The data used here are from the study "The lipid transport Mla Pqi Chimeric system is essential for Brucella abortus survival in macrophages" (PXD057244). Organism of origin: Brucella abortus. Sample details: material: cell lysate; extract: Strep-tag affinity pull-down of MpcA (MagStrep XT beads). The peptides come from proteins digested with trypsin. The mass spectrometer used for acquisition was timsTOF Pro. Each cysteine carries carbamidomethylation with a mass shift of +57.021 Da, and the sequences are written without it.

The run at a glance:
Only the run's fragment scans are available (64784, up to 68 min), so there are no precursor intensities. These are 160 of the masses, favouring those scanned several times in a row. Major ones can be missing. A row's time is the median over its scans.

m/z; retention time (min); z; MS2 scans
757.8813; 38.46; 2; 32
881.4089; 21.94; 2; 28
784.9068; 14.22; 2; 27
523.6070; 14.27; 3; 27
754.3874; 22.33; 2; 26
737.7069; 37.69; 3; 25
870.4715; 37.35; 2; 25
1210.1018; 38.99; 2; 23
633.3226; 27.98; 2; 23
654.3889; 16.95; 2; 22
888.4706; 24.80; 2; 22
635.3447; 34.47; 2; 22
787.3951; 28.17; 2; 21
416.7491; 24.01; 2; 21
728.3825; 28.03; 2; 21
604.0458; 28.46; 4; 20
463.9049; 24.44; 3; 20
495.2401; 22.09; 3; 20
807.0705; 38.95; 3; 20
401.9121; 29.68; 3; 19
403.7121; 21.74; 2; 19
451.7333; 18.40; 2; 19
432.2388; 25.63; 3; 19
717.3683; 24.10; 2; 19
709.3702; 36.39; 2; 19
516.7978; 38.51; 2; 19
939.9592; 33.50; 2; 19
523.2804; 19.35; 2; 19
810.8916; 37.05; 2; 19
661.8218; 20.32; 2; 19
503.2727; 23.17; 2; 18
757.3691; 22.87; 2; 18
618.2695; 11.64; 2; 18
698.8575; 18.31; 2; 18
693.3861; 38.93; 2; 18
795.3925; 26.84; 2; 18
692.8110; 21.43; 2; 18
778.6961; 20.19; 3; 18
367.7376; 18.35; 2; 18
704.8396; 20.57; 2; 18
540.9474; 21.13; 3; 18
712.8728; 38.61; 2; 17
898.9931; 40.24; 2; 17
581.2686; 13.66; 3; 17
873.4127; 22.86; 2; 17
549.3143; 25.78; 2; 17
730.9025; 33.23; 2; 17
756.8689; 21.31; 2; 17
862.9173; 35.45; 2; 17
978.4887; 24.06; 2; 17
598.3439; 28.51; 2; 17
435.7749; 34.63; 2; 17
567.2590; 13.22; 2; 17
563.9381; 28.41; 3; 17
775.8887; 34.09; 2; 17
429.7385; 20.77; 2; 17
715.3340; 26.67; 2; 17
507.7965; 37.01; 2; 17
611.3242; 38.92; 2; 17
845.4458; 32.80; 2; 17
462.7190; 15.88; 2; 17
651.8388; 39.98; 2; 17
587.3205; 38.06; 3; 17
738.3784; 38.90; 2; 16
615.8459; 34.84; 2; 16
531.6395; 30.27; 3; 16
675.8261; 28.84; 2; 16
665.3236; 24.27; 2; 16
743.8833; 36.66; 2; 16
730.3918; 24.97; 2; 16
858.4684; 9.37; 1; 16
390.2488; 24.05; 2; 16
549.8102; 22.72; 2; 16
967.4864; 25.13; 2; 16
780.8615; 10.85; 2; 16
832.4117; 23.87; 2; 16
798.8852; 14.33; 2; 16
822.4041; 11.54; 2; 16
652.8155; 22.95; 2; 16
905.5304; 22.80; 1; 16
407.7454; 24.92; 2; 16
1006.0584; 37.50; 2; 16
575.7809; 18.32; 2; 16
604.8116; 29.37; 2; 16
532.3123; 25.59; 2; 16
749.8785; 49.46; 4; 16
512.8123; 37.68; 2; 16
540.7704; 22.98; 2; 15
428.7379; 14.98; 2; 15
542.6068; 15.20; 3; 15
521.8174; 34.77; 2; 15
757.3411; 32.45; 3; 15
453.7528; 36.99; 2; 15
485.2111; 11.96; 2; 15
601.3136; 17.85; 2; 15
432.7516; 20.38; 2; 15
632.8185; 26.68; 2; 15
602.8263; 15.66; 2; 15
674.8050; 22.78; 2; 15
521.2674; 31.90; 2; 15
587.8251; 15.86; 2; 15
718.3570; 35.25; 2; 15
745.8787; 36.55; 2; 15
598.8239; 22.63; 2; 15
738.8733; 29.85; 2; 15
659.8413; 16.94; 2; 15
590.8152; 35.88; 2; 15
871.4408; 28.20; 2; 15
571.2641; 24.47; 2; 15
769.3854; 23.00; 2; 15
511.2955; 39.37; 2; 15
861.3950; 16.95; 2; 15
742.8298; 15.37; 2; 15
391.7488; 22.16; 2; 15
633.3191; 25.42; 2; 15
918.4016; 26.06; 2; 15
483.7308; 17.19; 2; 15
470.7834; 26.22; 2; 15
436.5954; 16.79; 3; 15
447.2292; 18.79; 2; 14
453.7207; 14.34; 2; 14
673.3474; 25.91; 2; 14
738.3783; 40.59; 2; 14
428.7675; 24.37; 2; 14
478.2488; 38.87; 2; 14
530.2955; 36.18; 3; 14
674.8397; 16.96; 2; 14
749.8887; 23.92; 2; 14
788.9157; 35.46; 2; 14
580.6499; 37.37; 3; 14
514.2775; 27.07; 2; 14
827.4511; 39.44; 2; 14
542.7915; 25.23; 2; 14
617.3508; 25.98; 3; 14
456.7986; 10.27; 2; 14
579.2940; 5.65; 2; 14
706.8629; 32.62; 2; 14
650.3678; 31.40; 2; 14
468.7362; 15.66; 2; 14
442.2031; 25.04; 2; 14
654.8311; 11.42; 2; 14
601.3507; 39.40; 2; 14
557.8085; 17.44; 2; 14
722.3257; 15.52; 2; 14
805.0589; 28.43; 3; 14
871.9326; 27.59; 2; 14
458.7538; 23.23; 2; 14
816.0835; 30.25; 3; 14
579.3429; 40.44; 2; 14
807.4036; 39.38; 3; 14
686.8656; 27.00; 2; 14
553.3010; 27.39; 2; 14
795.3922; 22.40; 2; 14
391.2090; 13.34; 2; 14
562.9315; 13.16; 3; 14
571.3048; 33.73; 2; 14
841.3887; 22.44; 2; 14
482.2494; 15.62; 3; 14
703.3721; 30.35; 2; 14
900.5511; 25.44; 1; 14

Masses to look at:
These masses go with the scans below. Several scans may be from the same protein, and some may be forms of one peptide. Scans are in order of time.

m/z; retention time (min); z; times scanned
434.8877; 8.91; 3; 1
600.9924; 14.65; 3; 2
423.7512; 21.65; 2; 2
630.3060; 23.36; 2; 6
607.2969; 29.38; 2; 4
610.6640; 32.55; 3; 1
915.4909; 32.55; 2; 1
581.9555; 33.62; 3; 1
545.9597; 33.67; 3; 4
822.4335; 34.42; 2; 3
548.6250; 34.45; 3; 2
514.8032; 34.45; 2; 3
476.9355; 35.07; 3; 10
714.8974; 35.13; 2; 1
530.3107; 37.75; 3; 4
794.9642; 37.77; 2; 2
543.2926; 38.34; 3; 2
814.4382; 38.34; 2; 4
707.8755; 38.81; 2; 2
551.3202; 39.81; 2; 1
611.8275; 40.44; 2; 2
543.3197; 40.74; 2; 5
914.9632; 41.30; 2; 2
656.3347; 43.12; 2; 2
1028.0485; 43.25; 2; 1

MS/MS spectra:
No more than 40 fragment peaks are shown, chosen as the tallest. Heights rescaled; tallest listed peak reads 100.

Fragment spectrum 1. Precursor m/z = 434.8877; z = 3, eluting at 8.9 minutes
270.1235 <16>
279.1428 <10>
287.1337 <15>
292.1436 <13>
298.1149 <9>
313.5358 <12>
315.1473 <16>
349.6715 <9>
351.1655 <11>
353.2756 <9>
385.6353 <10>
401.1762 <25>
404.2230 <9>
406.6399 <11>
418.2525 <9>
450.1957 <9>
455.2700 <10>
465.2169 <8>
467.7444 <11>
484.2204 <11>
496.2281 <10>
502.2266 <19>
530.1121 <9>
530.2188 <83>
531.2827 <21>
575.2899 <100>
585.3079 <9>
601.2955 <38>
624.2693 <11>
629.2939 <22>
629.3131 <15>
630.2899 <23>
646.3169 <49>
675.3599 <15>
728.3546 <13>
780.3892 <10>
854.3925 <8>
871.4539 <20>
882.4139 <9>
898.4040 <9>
Peak labels:
y3 404.2230
y5 575.2899
b3 401.1762
b4 530.2188
b5 2+ 315.1473
b6 728.3546
y5-H2O 2+ 279.1428
a4 502.2266
Top candidate: ERDEVVGNQTR
Confidence: 99%
Not ruled out: none in contention
Protein: Protein RecA (recA, P0DN85)

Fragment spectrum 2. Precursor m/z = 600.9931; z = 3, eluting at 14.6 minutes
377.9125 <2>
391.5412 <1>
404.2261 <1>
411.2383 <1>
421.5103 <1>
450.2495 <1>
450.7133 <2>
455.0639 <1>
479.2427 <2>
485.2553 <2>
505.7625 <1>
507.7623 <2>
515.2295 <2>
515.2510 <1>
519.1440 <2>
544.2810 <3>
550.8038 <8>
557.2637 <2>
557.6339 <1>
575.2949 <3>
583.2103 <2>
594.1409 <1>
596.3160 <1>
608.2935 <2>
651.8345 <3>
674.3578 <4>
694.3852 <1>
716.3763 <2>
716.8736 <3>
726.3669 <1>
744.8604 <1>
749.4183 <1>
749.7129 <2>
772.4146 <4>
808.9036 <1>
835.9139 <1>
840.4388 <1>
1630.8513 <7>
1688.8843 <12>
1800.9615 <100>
Peak labels:
y3 404.2261
y5 575.2949
y6 674.3578
y11 2+ 651.8345
y13 2+ 772.4146
y14 1630.8513
b8 2+ 450.2495
b9-H2O 2+ 505.7625
precursor 1800.9615
Top candidate: IGSIKERDEVVGNQTR
Confidence: 90%
Not ruled out: none in contention
Protein: Protein RecA (recA, P0DN85)

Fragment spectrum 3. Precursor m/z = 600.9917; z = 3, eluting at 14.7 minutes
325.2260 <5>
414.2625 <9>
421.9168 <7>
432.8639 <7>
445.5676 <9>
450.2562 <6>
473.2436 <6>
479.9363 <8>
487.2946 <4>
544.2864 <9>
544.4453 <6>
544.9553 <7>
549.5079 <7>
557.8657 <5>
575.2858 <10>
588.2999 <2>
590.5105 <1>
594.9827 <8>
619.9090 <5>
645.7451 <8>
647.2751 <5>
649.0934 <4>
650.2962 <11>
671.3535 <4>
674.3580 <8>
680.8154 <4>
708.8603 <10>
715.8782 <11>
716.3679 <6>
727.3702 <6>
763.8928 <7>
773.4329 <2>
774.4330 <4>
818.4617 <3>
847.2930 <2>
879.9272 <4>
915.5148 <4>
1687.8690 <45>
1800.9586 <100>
The same precursor as scan 2 and at about the same time. Recurring here: that scan's b8 2+, y5 and y6.
Peak labels:
y5 575.2858
y6 674.3580
y7 773.4329
y12 2+ 715.8782
y15 1687.8690
b8 2+ 450.2562
y13-NH3 2+ 763.8928
precursor-H2O 3+ 594.9827
precursor 1800.9586
Top candidate: IGSIKERDEVVGNQTR
Confidence: 90%
Not ruled out: none in contention
Protein: Protein RecA (recA, P0DN85)

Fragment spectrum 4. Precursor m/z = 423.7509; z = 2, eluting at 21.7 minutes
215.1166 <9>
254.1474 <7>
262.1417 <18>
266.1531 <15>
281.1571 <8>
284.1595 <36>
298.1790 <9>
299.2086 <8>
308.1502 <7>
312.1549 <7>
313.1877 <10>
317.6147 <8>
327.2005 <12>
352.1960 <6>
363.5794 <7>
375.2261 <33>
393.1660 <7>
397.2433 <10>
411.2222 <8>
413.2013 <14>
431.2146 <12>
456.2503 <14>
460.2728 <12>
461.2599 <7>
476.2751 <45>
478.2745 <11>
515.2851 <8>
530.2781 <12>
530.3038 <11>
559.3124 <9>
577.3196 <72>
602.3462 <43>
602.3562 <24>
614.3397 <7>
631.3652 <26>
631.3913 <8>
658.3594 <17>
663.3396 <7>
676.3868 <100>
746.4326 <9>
Peak labels:
y2 262.1417
y3 375.2261
y4 476.2751
y5 577.3196
y6 676.3868
y5-H2O 559.3124
int(TTLD) 431.2146
Top candidate: GIVTTLDK
Confidence: 99%
Not ruled out: none in contention
Protein: phosphoserine transaminase (serC, Q57BJ3)

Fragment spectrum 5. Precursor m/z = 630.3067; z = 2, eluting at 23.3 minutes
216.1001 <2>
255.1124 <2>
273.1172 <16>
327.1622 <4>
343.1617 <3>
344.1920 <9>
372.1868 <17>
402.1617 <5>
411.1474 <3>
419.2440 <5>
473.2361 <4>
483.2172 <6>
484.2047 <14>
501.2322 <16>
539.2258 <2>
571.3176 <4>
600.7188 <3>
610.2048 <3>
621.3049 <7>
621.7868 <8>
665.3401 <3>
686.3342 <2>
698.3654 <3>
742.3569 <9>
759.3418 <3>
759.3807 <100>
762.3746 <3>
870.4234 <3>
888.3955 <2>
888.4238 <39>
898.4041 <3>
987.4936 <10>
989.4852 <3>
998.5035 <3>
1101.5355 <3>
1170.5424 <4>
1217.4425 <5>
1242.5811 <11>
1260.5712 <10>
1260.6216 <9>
Peak labels:
y3 419.2440
y6 759.3807
y7 888.4238
y8 987.4936
y9 1101.5355
b3 273.1172
b4 372.1868
b5 501.2322
y6-NH3 742.3569
b5-H2O 483.2172
b5-NH3 484.2047
a4 344.1920
a5 473.2361
precursor-H2O 2+ 621.3049
precursor-NH3 2+ 621.7868
int(NVE) 343.1617
Top candidate: TGNVEPNEMLR
Confidence: 99%
Not ruled out: none in contention
Protein: Phosphoribosylformylglycinamidine cyclo-ligase (purM, Q57E30)

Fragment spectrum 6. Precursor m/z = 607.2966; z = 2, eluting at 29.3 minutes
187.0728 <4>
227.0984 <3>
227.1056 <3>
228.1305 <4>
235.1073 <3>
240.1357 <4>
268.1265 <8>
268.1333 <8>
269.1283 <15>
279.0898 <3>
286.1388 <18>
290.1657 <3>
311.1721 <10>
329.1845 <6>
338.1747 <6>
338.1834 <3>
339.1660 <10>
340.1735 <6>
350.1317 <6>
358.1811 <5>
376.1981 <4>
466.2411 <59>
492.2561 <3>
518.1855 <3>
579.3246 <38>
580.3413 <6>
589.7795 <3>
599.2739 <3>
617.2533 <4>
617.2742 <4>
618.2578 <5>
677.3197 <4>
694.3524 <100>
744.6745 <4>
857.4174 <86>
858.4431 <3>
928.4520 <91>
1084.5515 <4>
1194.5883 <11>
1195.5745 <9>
Peak labels:
y2 338.1834
y4 466.2411
y5 579.3246
y5 2+ 290.1657
y6 694.3524
y7 857.4174
y8 928.4520
y10 1084.5515
b2 187.0728
b3 286.1388
y6-NH3 677.3197
b3-H2O 268.1265
b4-H2O 339.1660
b6-H2O 617.2533
int(AY) 235.1073
Top candidate: EGVAYDIGAYR
Confidence: 99%
Not ruled out: none in contention
Protein: phosphoserine transaminase (serC, Q57BJ3)

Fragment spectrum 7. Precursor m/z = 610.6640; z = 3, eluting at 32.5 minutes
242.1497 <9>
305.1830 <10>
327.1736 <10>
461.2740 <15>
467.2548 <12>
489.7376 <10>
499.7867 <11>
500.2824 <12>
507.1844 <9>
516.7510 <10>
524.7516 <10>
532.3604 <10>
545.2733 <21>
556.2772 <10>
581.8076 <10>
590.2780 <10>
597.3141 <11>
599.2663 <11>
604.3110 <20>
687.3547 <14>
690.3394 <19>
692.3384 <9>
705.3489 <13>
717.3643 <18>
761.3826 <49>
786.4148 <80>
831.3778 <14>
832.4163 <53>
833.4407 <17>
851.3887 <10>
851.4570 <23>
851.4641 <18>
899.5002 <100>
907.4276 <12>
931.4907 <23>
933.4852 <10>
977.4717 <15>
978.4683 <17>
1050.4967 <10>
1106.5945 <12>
Peak labels:
y3 305.1830
y5 461.2740
y7 690.3394
y8 761.3826
y9 832.4163
y10 931.4907
b7 687.3547
b8 786.4148
b9 899.5002
b10 2+ 499.7867
b15-NH3 2+ 705.3489
b18-H2O 2+ 833.4407
int(VAA) 242.1497
Top candidate: AAGFKDPVLVAANDGVGTK
Confidence: 90%
Not ruled out: none in contention
Protein: Phosphoribosylformylglycinamidine cyclo-ligase (purM, Q57E30)

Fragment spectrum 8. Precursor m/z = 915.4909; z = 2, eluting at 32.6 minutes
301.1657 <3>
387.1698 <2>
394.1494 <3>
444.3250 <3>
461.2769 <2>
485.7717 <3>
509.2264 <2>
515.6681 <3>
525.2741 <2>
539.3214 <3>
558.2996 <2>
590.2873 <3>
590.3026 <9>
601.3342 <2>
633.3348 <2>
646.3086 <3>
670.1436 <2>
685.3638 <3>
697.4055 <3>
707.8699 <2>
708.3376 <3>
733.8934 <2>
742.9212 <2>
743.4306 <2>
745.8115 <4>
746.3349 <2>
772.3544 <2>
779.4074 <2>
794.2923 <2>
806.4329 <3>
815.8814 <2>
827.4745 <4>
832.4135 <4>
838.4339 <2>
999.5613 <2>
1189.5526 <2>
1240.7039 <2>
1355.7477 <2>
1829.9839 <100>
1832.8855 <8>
Peak labels:
y5 461.2769
y9 832.4135
y13 1240.7039
y14 1355.7477
b6 590.2873
b14 2+ 685.3638
y6-H2O 558.2996
y15-NH3 2+ 733.8934
precursor 1829.9839
Top candidate: AAGFKDPVLVAANDGVGTK
Confidence: 60%
Not ruled out: none in contention
Protein: Phosphoribosylformylglycinamidine cyclo-ligase (purM, Q57E30), if the peptide is right

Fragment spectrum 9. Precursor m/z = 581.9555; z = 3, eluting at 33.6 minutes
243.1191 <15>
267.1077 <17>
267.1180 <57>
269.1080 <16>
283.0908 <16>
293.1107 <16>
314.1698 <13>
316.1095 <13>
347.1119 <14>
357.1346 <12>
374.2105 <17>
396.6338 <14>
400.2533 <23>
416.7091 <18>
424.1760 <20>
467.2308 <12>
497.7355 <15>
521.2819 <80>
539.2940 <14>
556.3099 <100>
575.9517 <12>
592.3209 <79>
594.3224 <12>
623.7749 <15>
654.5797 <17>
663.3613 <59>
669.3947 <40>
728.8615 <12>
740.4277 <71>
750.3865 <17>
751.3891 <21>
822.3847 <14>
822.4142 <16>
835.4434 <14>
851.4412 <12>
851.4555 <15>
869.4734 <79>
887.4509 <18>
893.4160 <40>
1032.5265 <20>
Peak labels:
y3 374.2105
y4 521.2819
y5 592.3209
y6 663.3613
y7 750.3865
y8 851.4412
b4 400.2533
b7 822.3847
b8 893.4160
b9 2+ 497.7355
precursor-H2O 3+ 575.9517
Top candidate: KGLTFCDATSAAFAQR
Confidence: 99%
Not ruled out: none in contention
Protein: phosphoserine transaminase (serC, Q57BJ3)
Looks chimeric with: MYEALPTGPGK (2+), giving y6 556.3099, y7 669.3947, y8 740.4277, y9 869.4734, y10 1032.5265

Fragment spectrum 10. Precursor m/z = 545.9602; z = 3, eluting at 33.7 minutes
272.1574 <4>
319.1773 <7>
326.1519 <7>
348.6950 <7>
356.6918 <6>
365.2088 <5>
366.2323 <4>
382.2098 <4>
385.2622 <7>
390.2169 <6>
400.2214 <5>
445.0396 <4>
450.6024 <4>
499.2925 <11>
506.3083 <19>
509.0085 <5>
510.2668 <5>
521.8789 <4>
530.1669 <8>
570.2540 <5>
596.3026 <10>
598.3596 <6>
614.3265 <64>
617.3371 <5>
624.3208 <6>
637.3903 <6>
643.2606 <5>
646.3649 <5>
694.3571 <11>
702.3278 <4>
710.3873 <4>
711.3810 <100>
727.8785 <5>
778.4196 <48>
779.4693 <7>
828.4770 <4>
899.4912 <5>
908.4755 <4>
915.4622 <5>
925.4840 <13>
Peak labels:
y3 385.2622
y4 499.2925
y5 614.3265
y6 711.3810
y8 915.4622
b5 506.3083
b9 778.4196
b10 925.4840
y6-NH3 694.3571
b7-H2O 646.3649
Top candidate: ALAHITGGGFPDNIPR
Confidence: 90%
Not ruled out: none in contention
Protein: Phosphoribosylformylglycinamidine cyclo-ligase (purM, Q57E30)

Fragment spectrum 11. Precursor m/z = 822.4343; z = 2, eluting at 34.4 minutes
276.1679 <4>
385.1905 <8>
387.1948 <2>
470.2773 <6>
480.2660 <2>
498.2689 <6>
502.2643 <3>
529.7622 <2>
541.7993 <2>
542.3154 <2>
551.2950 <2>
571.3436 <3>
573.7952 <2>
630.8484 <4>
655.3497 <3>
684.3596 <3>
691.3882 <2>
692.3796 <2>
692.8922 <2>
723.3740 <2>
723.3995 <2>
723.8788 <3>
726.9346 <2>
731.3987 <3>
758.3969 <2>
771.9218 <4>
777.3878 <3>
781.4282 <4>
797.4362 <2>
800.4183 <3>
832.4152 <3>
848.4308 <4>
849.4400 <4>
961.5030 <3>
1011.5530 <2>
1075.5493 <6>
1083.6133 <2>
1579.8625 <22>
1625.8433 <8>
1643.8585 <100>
Peak labels:
y2 276.1679
y4 502.2643
y6 777.3878
y7 848.4308
y8 961.5030
y9 1075.5493
y10 2+ 573.7952
y12 2+ 723.3740
y13 2+ 771.9218
b3 385.1905
b4 498.2689
y3-H2O 387.1948
y9-CH4SO 1011.5530
y9-NH3 2+ 529.7622
y10-CH4SO 2+ 541.7993
b4-H2O 480.2660
b5-H2O 551.2950
a4 470.2773
precursor 1643.8585
y12 2+ M+1 723.8788
Top candidate: TPWIANLAM[+15.9949]KPETR
Confidence: 99%
Not ruled out: none in contention
Protein: phosphoserine transaminase (serC, Q57BJ3)

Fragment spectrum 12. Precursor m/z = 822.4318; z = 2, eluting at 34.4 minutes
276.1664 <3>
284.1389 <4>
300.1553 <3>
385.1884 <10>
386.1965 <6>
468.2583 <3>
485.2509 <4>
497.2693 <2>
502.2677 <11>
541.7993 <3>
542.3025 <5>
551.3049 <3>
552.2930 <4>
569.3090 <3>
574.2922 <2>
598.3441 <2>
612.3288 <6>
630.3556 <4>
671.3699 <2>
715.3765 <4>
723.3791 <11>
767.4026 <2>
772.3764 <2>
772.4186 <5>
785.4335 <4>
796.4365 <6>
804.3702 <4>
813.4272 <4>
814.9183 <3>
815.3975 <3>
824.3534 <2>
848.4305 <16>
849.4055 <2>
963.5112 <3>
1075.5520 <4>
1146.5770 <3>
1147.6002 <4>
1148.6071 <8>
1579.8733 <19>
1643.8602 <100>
The same precursor as scan 11 and at about the same time. The peaks in common include scan 11's b3, y2, y4, y7, y9 and y12 2+.
Peak labels:
y2 276.1664
y4 502.2677
y5 630.3556
y7 848.4305
y9 1075.5520
y10 1146.5770
y12 2+ 723.3791
b3 385.1884
b5 569.3090
b7 796.4365
b5-H2O 551.3049
precursor-H2O 2+ 813.4272
precursor 1643.8602
int(PWIA) 468.2583
int(WIAN) 485.2509
Top candidate: TPWIANLAM[+15.9949]KPETR
Confidence: 99%
Not ruled out: none in contention
Protein: phosphoserine transaminase (serC, Q57BJ3)

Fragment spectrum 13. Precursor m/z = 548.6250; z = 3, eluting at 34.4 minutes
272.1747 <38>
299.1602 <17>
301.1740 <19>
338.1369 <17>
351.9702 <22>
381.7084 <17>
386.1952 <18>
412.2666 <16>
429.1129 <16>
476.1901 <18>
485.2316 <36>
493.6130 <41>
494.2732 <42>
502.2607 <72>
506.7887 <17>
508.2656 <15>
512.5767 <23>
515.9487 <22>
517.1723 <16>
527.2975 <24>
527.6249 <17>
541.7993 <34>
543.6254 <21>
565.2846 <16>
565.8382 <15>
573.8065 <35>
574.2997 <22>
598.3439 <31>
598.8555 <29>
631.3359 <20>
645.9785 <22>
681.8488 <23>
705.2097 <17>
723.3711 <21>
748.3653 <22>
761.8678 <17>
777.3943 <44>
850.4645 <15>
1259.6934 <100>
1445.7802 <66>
Same neutral mass as scan 11, in a different charge state and at about the same time. Shared peaks include scan 11's y4, y6, y10 2+ and y12 2+.
Peak labels:
y4 502.2607
y6 777.3943
y10 2+ 573.8065
y11 1259.6934
y12 1445.7802
y12 2+ 723.3711
y4-NH3 485.2316
y10-NH3 2+ 565.2846
b8-NH3 850.4645
precursor-CH4SO 3+ 527.2975
Top candidate: TPWIANLAM[+15.9949]KPETR
Confidence: 90%
Not ruled out: none in contention
Protein: phosphoserine transaminase (serC, Q57BJ3)

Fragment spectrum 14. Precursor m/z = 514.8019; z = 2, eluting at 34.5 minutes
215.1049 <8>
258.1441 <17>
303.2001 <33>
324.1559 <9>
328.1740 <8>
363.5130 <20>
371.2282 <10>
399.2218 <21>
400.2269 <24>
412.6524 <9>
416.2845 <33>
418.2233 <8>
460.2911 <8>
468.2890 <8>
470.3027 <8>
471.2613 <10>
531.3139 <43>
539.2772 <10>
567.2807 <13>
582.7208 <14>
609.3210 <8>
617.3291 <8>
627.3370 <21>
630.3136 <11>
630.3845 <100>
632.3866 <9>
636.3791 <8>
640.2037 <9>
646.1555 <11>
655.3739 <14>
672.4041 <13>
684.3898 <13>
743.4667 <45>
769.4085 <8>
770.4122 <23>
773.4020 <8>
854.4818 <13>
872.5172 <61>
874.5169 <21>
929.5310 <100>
Peak labels:
y3 303.2001
y4 416.2845
y5 531.3139
y6 630.3845
y7 743.4667
y8 872.5172
y9 929.5310
b4 399.2218
y8-H2O 854.4818
a3 258.1441
a4 371.2282
int(VD) 215.1049
Top candidate: VGELVDLGVK
Confidence: 99%
Not ruled out: none in contention
Protein: Protein RecA (recA, P0DN85)

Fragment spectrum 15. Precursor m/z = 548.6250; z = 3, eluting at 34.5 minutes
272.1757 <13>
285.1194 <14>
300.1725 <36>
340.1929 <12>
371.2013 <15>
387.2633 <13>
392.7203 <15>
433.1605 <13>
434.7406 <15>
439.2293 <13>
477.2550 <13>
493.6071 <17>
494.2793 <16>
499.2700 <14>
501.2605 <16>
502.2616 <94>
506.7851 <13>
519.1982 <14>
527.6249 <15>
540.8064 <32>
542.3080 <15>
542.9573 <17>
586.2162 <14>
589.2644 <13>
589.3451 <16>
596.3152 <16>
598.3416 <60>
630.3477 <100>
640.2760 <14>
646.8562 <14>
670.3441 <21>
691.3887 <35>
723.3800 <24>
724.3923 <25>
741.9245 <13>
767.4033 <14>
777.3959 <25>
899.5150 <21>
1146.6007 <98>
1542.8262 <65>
Same precursor as scan 13 and at about the same time. The peaks in common include scan 13's y4, y6 and y12 2+.
Peak labels:
y4 502.2616
y5 630.3477
y6 777.3959
y10 1146.6007
y12 2+ 723.3800
y13 1542.8262
y12-CH4SO 2+ 691.3887
precursor-NH3 3+ 542.9573
int(WI-CO) 272.1757
int(WI) 300.1725
Top candidate: TPWIANLAM[+15.9949]KPETR
Confidence: 90%
Not ruled out: none in contention
Protein: phosphoserine transaminase (serC, Q57BJ3)

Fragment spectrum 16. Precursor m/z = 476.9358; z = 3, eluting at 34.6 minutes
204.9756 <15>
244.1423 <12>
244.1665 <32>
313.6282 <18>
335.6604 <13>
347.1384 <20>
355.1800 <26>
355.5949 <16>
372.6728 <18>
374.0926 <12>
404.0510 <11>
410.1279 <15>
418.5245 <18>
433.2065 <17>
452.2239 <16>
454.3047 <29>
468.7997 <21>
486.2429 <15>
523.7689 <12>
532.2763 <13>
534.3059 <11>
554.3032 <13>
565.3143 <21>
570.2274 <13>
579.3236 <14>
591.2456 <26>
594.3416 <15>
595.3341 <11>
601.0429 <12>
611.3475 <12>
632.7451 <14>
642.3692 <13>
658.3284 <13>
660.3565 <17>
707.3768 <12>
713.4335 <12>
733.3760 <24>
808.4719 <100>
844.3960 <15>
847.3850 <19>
Peak labels:
y2 244.1665
y4 454.3047
y7 808.4719
int(PAWPL) 565.3143
Top candidate: LESYKPAWPLPK
Confidence: 90%
Not ruled out: none in contention
Protein: phosphoserine transaminase (serC, Q57BJ3)

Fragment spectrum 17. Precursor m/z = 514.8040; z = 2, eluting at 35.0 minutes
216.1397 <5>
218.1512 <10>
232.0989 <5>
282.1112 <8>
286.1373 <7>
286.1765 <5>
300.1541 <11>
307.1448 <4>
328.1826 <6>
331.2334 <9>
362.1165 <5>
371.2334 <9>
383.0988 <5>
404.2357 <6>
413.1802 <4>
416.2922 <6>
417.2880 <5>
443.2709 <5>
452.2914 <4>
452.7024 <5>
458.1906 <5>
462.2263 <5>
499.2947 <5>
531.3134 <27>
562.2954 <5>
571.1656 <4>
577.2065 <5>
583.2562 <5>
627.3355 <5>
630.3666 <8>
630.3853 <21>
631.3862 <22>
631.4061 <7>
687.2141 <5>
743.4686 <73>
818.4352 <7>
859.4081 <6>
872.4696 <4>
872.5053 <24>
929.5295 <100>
The same precursor as scan 14. The peaks in common include that scan's y4, y5, y6, y7, y8 and y9.
Peak labels:
y4 416.2922
y5 531.3134
y6 630.3853
y7 743.4686
y8 872.5053
y9 929.5295
b3 286.1373
y3-NH3 286.1765
int(GEL) 300.1541
Top candidate: VGELVDLGVK
Confidence: 99%
Not ruled out: none in contention
Protein: Protein RecA (recA, P0DN85)

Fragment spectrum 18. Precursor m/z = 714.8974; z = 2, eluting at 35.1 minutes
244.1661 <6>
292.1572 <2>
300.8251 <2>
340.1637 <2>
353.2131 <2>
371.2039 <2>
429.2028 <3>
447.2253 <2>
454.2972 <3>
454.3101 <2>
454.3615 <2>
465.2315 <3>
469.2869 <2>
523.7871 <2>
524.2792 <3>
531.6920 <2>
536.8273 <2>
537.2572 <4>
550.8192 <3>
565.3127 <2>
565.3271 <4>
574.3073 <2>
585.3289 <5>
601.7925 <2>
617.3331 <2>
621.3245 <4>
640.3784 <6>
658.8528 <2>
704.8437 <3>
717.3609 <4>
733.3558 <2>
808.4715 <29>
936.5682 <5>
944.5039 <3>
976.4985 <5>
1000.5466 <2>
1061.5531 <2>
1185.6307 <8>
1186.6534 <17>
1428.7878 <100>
Same neutral mass as scan 16, at another charge and at about the same time. Recurring here: that scan's y2, y4 and y7.
Peak labels:
y2 244.1661
y4 454.2972
y5 640.3784
y7 808.4715
y8 936.5682
y10 1186.6534
b5 621.3245
b10 1185.6307
y10-NH3 2+ 585.3289
precursor 1428.7878
int(PAWPL) 565.3127
Top candidate: LESYKPAWPLPK
Confidence: 99%
Not ruled out: none in contention
Protein: phosphoserine transaminase (serC, Q57BJ3)

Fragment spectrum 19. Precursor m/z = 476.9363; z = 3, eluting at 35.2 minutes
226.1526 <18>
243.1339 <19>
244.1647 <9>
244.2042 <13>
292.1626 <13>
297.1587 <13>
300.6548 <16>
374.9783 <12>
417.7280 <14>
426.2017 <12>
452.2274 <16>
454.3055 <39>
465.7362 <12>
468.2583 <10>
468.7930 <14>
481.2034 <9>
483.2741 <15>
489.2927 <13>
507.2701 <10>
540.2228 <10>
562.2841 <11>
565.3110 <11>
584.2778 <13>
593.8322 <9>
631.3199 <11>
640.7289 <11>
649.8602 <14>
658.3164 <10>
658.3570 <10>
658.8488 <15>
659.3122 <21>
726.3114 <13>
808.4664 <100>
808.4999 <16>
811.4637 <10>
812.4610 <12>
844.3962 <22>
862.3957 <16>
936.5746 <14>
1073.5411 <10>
Same precursor as scan 16. Recurring here: that scan's y2, y4 and y7.
Peak labels:
y2 244.1647
y4 454.3055
y7 808.4664
y8 936.5746
y8 2+ 468.7930
y10 2+ 593.8322
y11 2+ 658.3570
b2 243.1339
int(PAWP) 452.2274
int(AWPL) 468.2583
int(KPAW) 483.2741
int(PAWPL) 565.3110
Top candidate: LESYKPAWPLPK
Confidence: 99%
Not ruled out: none in contention
Protein: phosphoserine transaminase (serC, Q57BJ3)

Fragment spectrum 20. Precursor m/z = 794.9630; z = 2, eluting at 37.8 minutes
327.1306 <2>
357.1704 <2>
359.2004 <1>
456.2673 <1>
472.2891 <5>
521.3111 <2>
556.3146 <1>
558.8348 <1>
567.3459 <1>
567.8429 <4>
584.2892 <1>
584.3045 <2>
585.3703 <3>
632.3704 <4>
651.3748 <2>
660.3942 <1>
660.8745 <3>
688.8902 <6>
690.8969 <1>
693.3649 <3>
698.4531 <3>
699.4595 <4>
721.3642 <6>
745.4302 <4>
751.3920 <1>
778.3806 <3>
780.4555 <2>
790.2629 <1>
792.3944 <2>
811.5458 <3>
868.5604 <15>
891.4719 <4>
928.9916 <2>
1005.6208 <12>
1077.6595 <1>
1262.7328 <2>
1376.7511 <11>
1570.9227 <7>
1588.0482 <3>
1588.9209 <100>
Peak labels:
y3 359.2004
y4 472.2891
y5 585.3703
y6 698.4531
y7 811.5458
y8 868.5604
y9 1005.6208
y11 2+ 567.3459
y12 1262.7328
y14 1376.7511
y14 2+ 688.8902
y15 2+ 745.4302
b7 584.3045
b8 721.3642
b9 778.3806
b10 891.4719
y11-NH3 2+ 558.8348
y13-H2O 2+ 651.3748
a8 693.3649
precursor 1588.9209
Top candidate: VLGGEGAHGILILSPR
Confidence: 99%
Not ruled out: none in contention
Protein: phosphoserine transaminase (serC, Q57BJ3)

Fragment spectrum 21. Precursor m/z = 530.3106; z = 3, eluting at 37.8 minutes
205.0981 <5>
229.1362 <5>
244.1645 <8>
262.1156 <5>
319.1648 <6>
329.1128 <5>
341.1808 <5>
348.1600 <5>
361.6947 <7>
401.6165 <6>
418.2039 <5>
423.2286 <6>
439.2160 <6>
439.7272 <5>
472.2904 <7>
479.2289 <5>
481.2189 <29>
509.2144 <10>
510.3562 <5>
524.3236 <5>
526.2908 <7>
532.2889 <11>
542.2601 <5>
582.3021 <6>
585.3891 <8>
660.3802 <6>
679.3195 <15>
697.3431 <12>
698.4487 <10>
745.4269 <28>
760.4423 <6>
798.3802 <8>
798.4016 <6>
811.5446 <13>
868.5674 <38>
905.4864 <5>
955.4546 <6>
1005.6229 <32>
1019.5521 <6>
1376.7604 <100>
The same neutral mass as scan 20, at another charge and at about the same time. Recurring here: scan 20's y4, y6, y7, y8, y9, y14 and y15 2+.
Peak labels:
y4 472.2904
y6 698.4487
y7 811.5446
y8 868.5674
y9 1005.6229
y13 2+ 660.3802
y14 1376.7604
y15 2+ 745.4269
Top candidate: VLGGEGAHGILILSPR
Confidence: 99%
Not ruled out: none in contention
Protein: phosphoserine transaminase (serC, Q57BJ3)

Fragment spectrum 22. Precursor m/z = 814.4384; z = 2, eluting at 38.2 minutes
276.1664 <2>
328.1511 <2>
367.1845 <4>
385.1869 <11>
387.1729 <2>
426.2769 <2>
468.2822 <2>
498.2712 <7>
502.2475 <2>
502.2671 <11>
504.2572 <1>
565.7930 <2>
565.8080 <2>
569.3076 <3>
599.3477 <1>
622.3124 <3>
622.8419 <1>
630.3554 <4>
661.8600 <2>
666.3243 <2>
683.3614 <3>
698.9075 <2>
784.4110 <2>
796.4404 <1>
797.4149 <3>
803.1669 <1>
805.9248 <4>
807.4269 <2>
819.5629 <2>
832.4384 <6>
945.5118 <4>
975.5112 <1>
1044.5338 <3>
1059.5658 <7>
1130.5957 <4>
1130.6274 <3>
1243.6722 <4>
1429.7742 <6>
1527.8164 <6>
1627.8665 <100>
Against scan 12, the neutral mass is about 15.99 Da lighter. Shared peaks include that scan's b3, b5, b7, y2, y4 and y5. Moved by the same mass: scan 12's y7 to 832.4384, y9 to 1059.5658, y10 to 1130.5957.
Peak labels:
y2 276.1664
y4 502.2671
y5 630.3554
y7 832.4384
y8 945.5118
y9 1059.5658
y10 1130.5957
y10 2+ 565.8080
y11 1243.6722
y12 1429.7742
b3 385.1869
b4 498.2712
b5 569.3076
b6 683.3614
b7 796.4404
b6-NH3 666.3243
precursor-NH3 2+ 805.9248
precursor 1627.8665
int(PET) 328.1511
Top candidate: TPWIANLAMKPETR
Confidence: 99%
Not ruled out: none in contention
Protein: phosphoserine transaminase (serC, Q57BJ3)

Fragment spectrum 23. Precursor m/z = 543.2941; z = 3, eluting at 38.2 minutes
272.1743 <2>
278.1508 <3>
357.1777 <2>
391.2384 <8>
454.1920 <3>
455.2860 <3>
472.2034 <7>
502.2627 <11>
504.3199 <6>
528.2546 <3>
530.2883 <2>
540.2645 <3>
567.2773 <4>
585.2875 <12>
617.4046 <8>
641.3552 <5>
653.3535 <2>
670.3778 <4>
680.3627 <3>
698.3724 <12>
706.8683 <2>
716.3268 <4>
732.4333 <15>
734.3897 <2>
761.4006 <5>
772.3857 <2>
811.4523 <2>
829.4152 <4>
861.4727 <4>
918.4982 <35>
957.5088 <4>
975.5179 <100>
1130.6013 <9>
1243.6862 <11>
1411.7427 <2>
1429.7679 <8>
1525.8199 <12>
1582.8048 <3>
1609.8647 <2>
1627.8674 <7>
The same neutral mass as scan 22, in a different charge state and at about the same time. Recurring here: scan 22's y4, y10, y11 and y12.
Peak labels:
y4 502.2627
y6 761.4006
y9 2+ 530.2883
y10 1130.6013
y11 1243.6862
y12 1429.7679
y12-NH3 2+ 706.8683
precursor 1627.8674
Top candidate: TPWIANLAMKPETR
Confidence: 90%
Not ruled out: none in contention
Protein: phosphoserine transaminase (serC, Q57BJ3)

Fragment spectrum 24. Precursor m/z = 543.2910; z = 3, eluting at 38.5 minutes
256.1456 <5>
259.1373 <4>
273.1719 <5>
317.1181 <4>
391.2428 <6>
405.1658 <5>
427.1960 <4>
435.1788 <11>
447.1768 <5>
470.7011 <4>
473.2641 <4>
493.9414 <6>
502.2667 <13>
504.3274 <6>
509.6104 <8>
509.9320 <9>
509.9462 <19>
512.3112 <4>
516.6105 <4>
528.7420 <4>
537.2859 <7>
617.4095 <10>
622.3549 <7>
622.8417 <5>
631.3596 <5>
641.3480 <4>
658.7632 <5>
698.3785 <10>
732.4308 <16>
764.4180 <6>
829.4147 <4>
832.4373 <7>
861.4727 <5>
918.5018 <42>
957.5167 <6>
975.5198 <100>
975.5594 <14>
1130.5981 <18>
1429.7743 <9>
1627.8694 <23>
The same precursor as scan 23 and at about the same time. Shared peaks include scan 23's y4, y10 and y12.
Peak labels:
y4 502.2667
y7 832.4373
y8 2+ 473.2641
y10 1130.5981
y11 2+ 622.3549
y12 1429.7743
y13 3+ 509.6104
y2-NH3 259.1373
precursor-H2O 3+ 537.2859
precursor 1627.8694
Top candidate: TPWIANLAMKPETR
Confidence: 90%
Not ruled out: none in contention
Protein: phosphoserine transaminase (serC, Q57BJ3)

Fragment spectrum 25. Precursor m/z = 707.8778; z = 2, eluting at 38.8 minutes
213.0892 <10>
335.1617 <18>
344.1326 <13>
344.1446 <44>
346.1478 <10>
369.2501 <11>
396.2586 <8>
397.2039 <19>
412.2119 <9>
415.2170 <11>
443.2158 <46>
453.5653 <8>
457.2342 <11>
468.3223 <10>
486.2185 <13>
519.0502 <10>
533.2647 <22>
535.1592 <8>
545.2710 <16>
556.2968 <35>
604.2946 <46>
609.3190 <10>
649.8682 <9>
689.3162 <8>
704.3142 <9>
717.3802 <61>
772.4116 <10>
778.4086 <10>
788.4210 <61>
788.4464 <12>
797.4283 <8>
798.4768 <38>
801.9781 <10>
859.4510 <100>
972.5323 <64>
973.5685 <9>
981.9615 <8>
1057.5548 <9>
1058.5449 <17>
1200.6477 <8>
Peak labels:
y5 533.2647
y6 604.2946
y7 717.3802
y8 788.4210
y9 859.4510
y10 972.5323
y12 1200.6477
b3 344.1446
b4 443.2158
b5 556.2968
b6-H2O 609.3190
a4 415.2170
int(IAAL) 369.2501
Top candidate: VDEVIAALAAEGEK
Confidence: 99%
Not ruled out: none in contention
Protein: Phosphoribosylformylglycinamidine cyclo-ligase (purM, Q57E30)

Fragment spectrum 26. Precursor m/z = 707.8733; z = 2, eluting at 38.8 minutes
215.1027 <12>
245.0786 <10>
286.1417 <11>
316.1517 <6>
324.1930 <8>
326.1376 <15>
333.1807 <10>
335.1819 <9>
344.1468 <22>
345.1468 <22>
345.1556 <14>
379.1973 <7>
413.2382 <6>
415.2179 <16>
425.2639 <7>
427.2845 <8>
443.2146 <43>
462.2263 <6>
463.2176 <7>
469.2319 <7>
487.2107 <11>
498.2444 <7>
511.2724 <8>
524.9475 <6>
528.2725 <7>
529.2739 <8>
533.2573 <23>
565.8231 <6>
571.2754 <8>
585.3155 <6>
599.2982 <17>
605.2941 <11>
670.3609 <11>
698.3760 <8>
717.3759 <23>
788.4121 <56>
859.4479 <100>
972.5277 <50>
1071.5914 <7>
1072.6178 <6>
The same precursor as scan 25 and at about the same time. Shared peaks include that scan's b3, b4, y5, y7, y8, y9 and y10.
Peak labels:
y3 333.1807
y4 462.2263
y5 533.2573
y7 717.3759
y8 788.4121
y9 859.4479
y10 972.5277
y11 1071.5914
b2 215.1027
b3 344.1468
b4 443.2146
b7 698.3760
b3-H2O 326.1376
a3 316.1517
a4 415.2179
int(DE) 245.0786
int(EVIA) 413.2382
Top candidate: VDEVIAALAAEGEK
Confidence: 99%
Not ruled out: none in contention
Protein: Phosphoribosylformylglycinamidine cyclo-ligase (purM, Q57E30)

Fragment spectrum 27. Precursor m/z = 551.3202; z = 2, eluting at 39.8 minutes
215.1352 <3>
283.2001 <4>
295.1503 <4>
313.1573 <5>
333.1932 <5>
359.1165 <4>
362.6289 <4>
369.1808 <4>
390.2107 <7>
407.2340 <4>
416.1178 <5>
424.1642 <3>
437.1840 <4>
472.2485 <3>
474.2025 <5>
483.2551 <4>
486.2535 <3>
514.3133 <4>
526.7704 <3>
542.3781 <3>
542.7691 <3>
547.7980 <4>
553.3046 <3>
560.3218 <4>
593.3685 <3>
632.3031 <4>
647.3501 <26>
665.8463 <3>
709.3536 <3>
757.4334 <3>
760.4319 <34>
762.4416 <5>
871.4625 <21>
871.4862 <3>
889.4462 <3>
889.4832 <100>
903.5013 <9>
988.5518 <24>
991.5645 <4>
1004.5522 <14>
Peak labels:
y2 333.1932
y3 390.2107
y5 560.3218
y6 647.3501
y7 760.4319
y8 889.4832
y9 988.5518
y8-H2O 871.4625
Top candidate: IVELSGLGWK
Confidence: 99%
Not ruled out: none in contention
Protein: Phosphoribosylformylglycinamidine cyclo-ligase (purM, Q57E30)

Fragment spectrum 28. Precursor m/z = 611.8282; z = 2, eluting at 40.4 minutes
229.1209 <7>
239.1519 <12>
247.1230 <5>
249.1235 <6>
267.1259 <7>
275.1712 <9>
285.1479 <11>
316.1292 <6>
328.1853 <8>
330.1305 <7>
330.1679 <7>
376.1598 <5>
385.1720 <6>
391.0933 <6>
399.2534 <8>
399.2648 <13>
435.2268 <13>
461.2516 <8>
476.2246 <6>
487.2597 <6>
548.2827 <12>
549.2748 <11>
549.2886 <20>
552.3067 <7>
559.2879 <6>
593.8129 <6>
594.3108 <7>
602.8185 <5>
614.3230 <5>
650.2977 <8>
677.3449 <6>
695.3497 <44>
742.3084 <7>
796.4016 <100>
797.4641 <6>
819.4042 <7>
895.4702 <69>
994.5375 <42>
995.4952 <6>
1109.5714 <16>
Peak labels:
y2 275.1712
y3 461.2516
y4 548.2827
y5 695.3497
y6 796.4016
y7 895.4702
y8 994.5375
y9 1109.5714
b2 229.1209
b3 328.1853
y5-H2O 677.3449
precursor-H2O 2+ 602.8185
int(TF) 249.1235
int(VTFS) 435.2268
Top candidate: LDVVTFSWQK
Confidence: 99%
Not ruled out: none in contention
Protein: phosphoserine transaminase (serC, Q57BJ3)

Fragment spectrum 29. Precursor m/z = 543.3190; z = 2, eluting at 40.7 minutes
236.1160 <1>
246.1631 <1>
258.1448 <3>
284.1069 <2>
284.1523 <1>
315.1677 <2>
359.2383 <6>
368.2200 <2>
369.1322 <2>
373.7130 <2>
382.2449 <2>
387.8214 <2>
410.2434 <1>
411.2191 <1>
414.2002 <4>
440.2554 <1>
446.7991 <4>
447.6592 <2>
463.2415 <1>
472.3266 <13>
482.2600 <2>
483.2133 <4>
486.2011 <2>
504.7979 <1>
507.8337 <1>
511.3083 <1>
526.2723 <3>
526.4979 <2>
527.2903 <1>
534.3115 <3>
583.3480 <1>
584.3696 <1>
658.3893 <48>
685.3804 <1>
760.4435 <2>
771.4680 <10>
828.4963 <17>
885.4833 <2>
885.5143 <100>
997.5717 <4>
Peak labels:
y3 359.2383
y4 472.3266
y6 658.3893
y7 771.4680
y8 828.4963
y9 885.5143
b3 258.1448
b4 315.1677
b5-H2O 410.2434
precursor-H2O 2+ 534.3115
Top candidate: SLGGLDALIAR
Confidence: 99%
Not ruled out: none in contention
Protein: phosphoserine transaminase (serC, Q57BJ3)

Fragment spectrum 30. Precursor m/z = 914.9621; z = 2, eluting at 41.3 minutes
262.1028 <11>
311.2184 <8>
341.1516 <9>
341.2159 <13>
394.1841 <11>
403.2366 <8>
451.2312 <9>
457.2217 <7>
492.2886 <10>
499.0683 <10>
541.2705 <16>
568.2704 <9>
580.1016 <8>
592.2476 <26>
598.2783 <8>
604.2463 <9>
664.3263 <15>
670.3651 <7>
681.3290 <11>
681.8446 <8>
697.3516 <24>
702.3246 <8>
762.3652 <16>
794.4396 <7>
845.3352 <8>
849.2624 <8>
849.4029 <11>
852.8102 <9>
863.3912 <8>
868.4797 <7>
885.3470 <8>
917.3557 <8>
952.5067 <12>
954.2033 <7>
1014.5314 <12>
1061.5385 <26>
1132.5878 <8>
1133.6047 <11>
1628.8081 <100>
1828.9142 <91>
Peak labels:
y5 592.2476
y7 762.3652
y8 849.4029
y10 1061.5385
y11 1132.5878
y16 1628.8081
b5 541.2705
b6 598.2783
b7 697.3516
precursor 1828.9142
int(GVAI) 341.2159
int(PDQGVA) 568.2704
Top candidate: LSPDQGVAIVSGIAEGCR
Confidence: 90%
Not ruled out: none in contention
Protein: Phosphoribosylformylglycinamidine cyclo-ligase (purM, Q57E30)

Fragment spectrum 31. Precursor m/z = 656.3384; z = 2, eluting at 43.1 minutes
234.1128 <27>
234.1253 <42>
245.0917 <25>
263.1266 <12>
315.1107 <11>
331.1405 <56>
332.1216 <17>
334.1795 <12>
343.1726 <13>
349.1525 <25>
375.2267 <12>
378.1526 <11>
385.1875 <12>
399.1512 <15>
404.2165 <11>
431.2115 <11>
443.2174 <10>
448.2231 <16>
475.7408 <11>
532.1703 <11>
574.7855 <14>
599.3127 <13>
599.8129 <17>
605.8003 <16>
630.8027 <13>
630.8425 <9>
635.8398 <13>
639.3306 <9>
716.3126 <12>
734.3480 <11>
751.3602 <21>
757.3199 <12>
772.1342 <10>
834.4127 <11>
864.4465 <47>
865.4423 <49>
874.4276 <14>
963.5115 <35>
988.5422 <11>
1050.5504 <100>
Peak labels:
y3 375.2267
y6 751.3602
y7 864.4465
y8 963.5115
y9 1050.5504
y10 2+ 599.3127
b3 349.1525
b4 448.2231
y6-NH3 734.3480
b2-NH3 245.0917
b3-H2O 331.1405
b3-NH3 332.1216
a2 234.1253
int(FSV) 334.1795
y10 2+ M+1 599.8129
y7 M+1 865.4423
Top candidate: NFSVLNDFVEK
Confidence: 90%
Not ruled out: none in contention
Protein: phosphoserine transaminase (serC, Q57BJ3)

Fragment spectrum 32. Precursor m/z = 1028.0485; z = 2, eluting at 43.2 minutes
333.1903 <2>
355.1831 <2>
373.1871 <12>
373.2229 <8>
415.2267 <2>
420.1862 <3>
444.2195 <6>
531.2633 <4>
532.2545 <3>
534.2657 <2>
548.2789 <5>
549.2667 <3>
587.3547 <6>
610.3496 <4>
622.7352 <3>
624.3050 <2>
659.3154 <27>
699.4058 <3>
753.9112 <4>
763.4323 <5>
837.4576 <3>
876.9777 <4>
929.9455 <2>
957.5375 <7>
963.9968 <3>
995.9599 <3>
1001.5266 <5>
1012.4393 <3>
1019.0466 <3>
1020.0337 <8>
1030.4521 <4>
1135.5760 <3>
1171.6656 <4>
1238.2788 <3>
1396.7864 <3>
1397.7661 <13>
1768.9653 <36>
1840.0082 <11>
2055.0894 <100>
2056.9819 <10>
Peak labels:
y3 373.2229
y5 587.3547
y9 957.5375
y11 1171.6656
y14 1396.7864
y17 1768.9653
y18 1840.0082
b5 531.2633
b6 659.3154
y15-H2O 2+ 753.9112
precursor-H2O 2+ 1019.0466
precursor 2055.0894
int(PFQ) 373.1871
Top candidate: SQAPFQPGATLGEALLTPTR
Confidence: 90%
Not ruled out: none in contention
Protein: Phosphoribosylformylglycinamidine cyclo-ligase (purM, Q57E30)

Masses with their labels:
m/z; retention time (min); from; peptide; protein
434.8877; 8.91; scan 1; ERDEVVGNQTR; recA
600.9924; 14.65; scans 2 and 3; IGSIKERDEVVGNQTR; recA
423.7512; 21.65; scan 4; GIVTTLDK; serC
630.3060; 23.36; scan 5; TGNVEPNEMLR; purM
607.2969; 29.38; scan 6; EGVAYDIGAYR; serC
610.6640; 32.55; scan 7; AAGFKDPVLVAANDGVGTK; purM
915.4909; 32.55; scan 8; AAGFKDPVLVAANDGVGTK (uncertain); purM, if the peptide is right
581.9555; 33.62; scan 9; KGLTFCDATSAAFAQR; serC
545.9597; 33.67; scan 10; ALAHITGGGFPDNIPR; purM
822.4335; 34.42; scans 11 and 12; TPWIANLAM[+15.9949]KPETR; serC
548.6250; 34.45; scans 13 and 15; TPWIANLAM[+15.9949]KPETR; serC
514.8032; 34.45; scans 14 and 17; VGELVDLGVK; recA
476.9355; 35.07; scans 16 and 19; LESYKPAWPLPK; serC
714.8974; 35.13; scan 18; LESYKPAWPLPK; serC
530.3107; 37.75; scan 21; VLGGEGAHGILILSPR; serC
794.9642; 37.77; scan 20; VLGGEGAHGILILSPR; serC
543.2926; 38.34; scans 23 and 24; TPWIANLAMKPETR; serC
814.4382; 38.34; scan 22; TPWIANLAMKPETR; serC
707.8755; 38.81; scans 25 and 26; VDEVIAALAAEGEK; purM
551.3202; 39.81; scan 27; IVELSGLGWK; purM
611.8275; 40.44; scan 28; LDVVTFSWQK; serC
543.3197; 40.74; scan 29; SLGGLDALIAR; serC
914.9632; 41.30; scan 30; LSPDQGVAIVSGIAEGCR; purM
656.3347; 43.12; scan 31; NFSVLNDFVEK; serC
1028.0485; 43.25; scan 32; SQAPFQPGATLGEALLTPTR; purM

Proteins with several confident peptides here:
- Scans 1, 2, 3, 14 and 17: 3 peptides of Protein RecA (recA, P0DN85). These scans cover residues 239-254 and 282-291 of its 361 residues.
- Scans 4, 6, 9, 11, 12, 13, 15, 16, 18, 19, 20, 21, 22, 23, 24, 28, 29 and 31: 9 peptides of phosphoserine transaminase (serC, Q57BJ3). These scans cover residues 164-179, 185-210, 215-226, 266-276, 280-304 and 332-350 of its 391 residues.
- Scans 5, 7, 10, 25, 26, 27, 30 and 32: 7 peptides of Phosphoribosylformylglycinamidine cyclo-ligase (purM, Q57E30). These scans cover residues 59-77, 121-138, 207-236, 254-269, 296-306 and 323-336 of its 359 residues. Scan 8 may belong here too.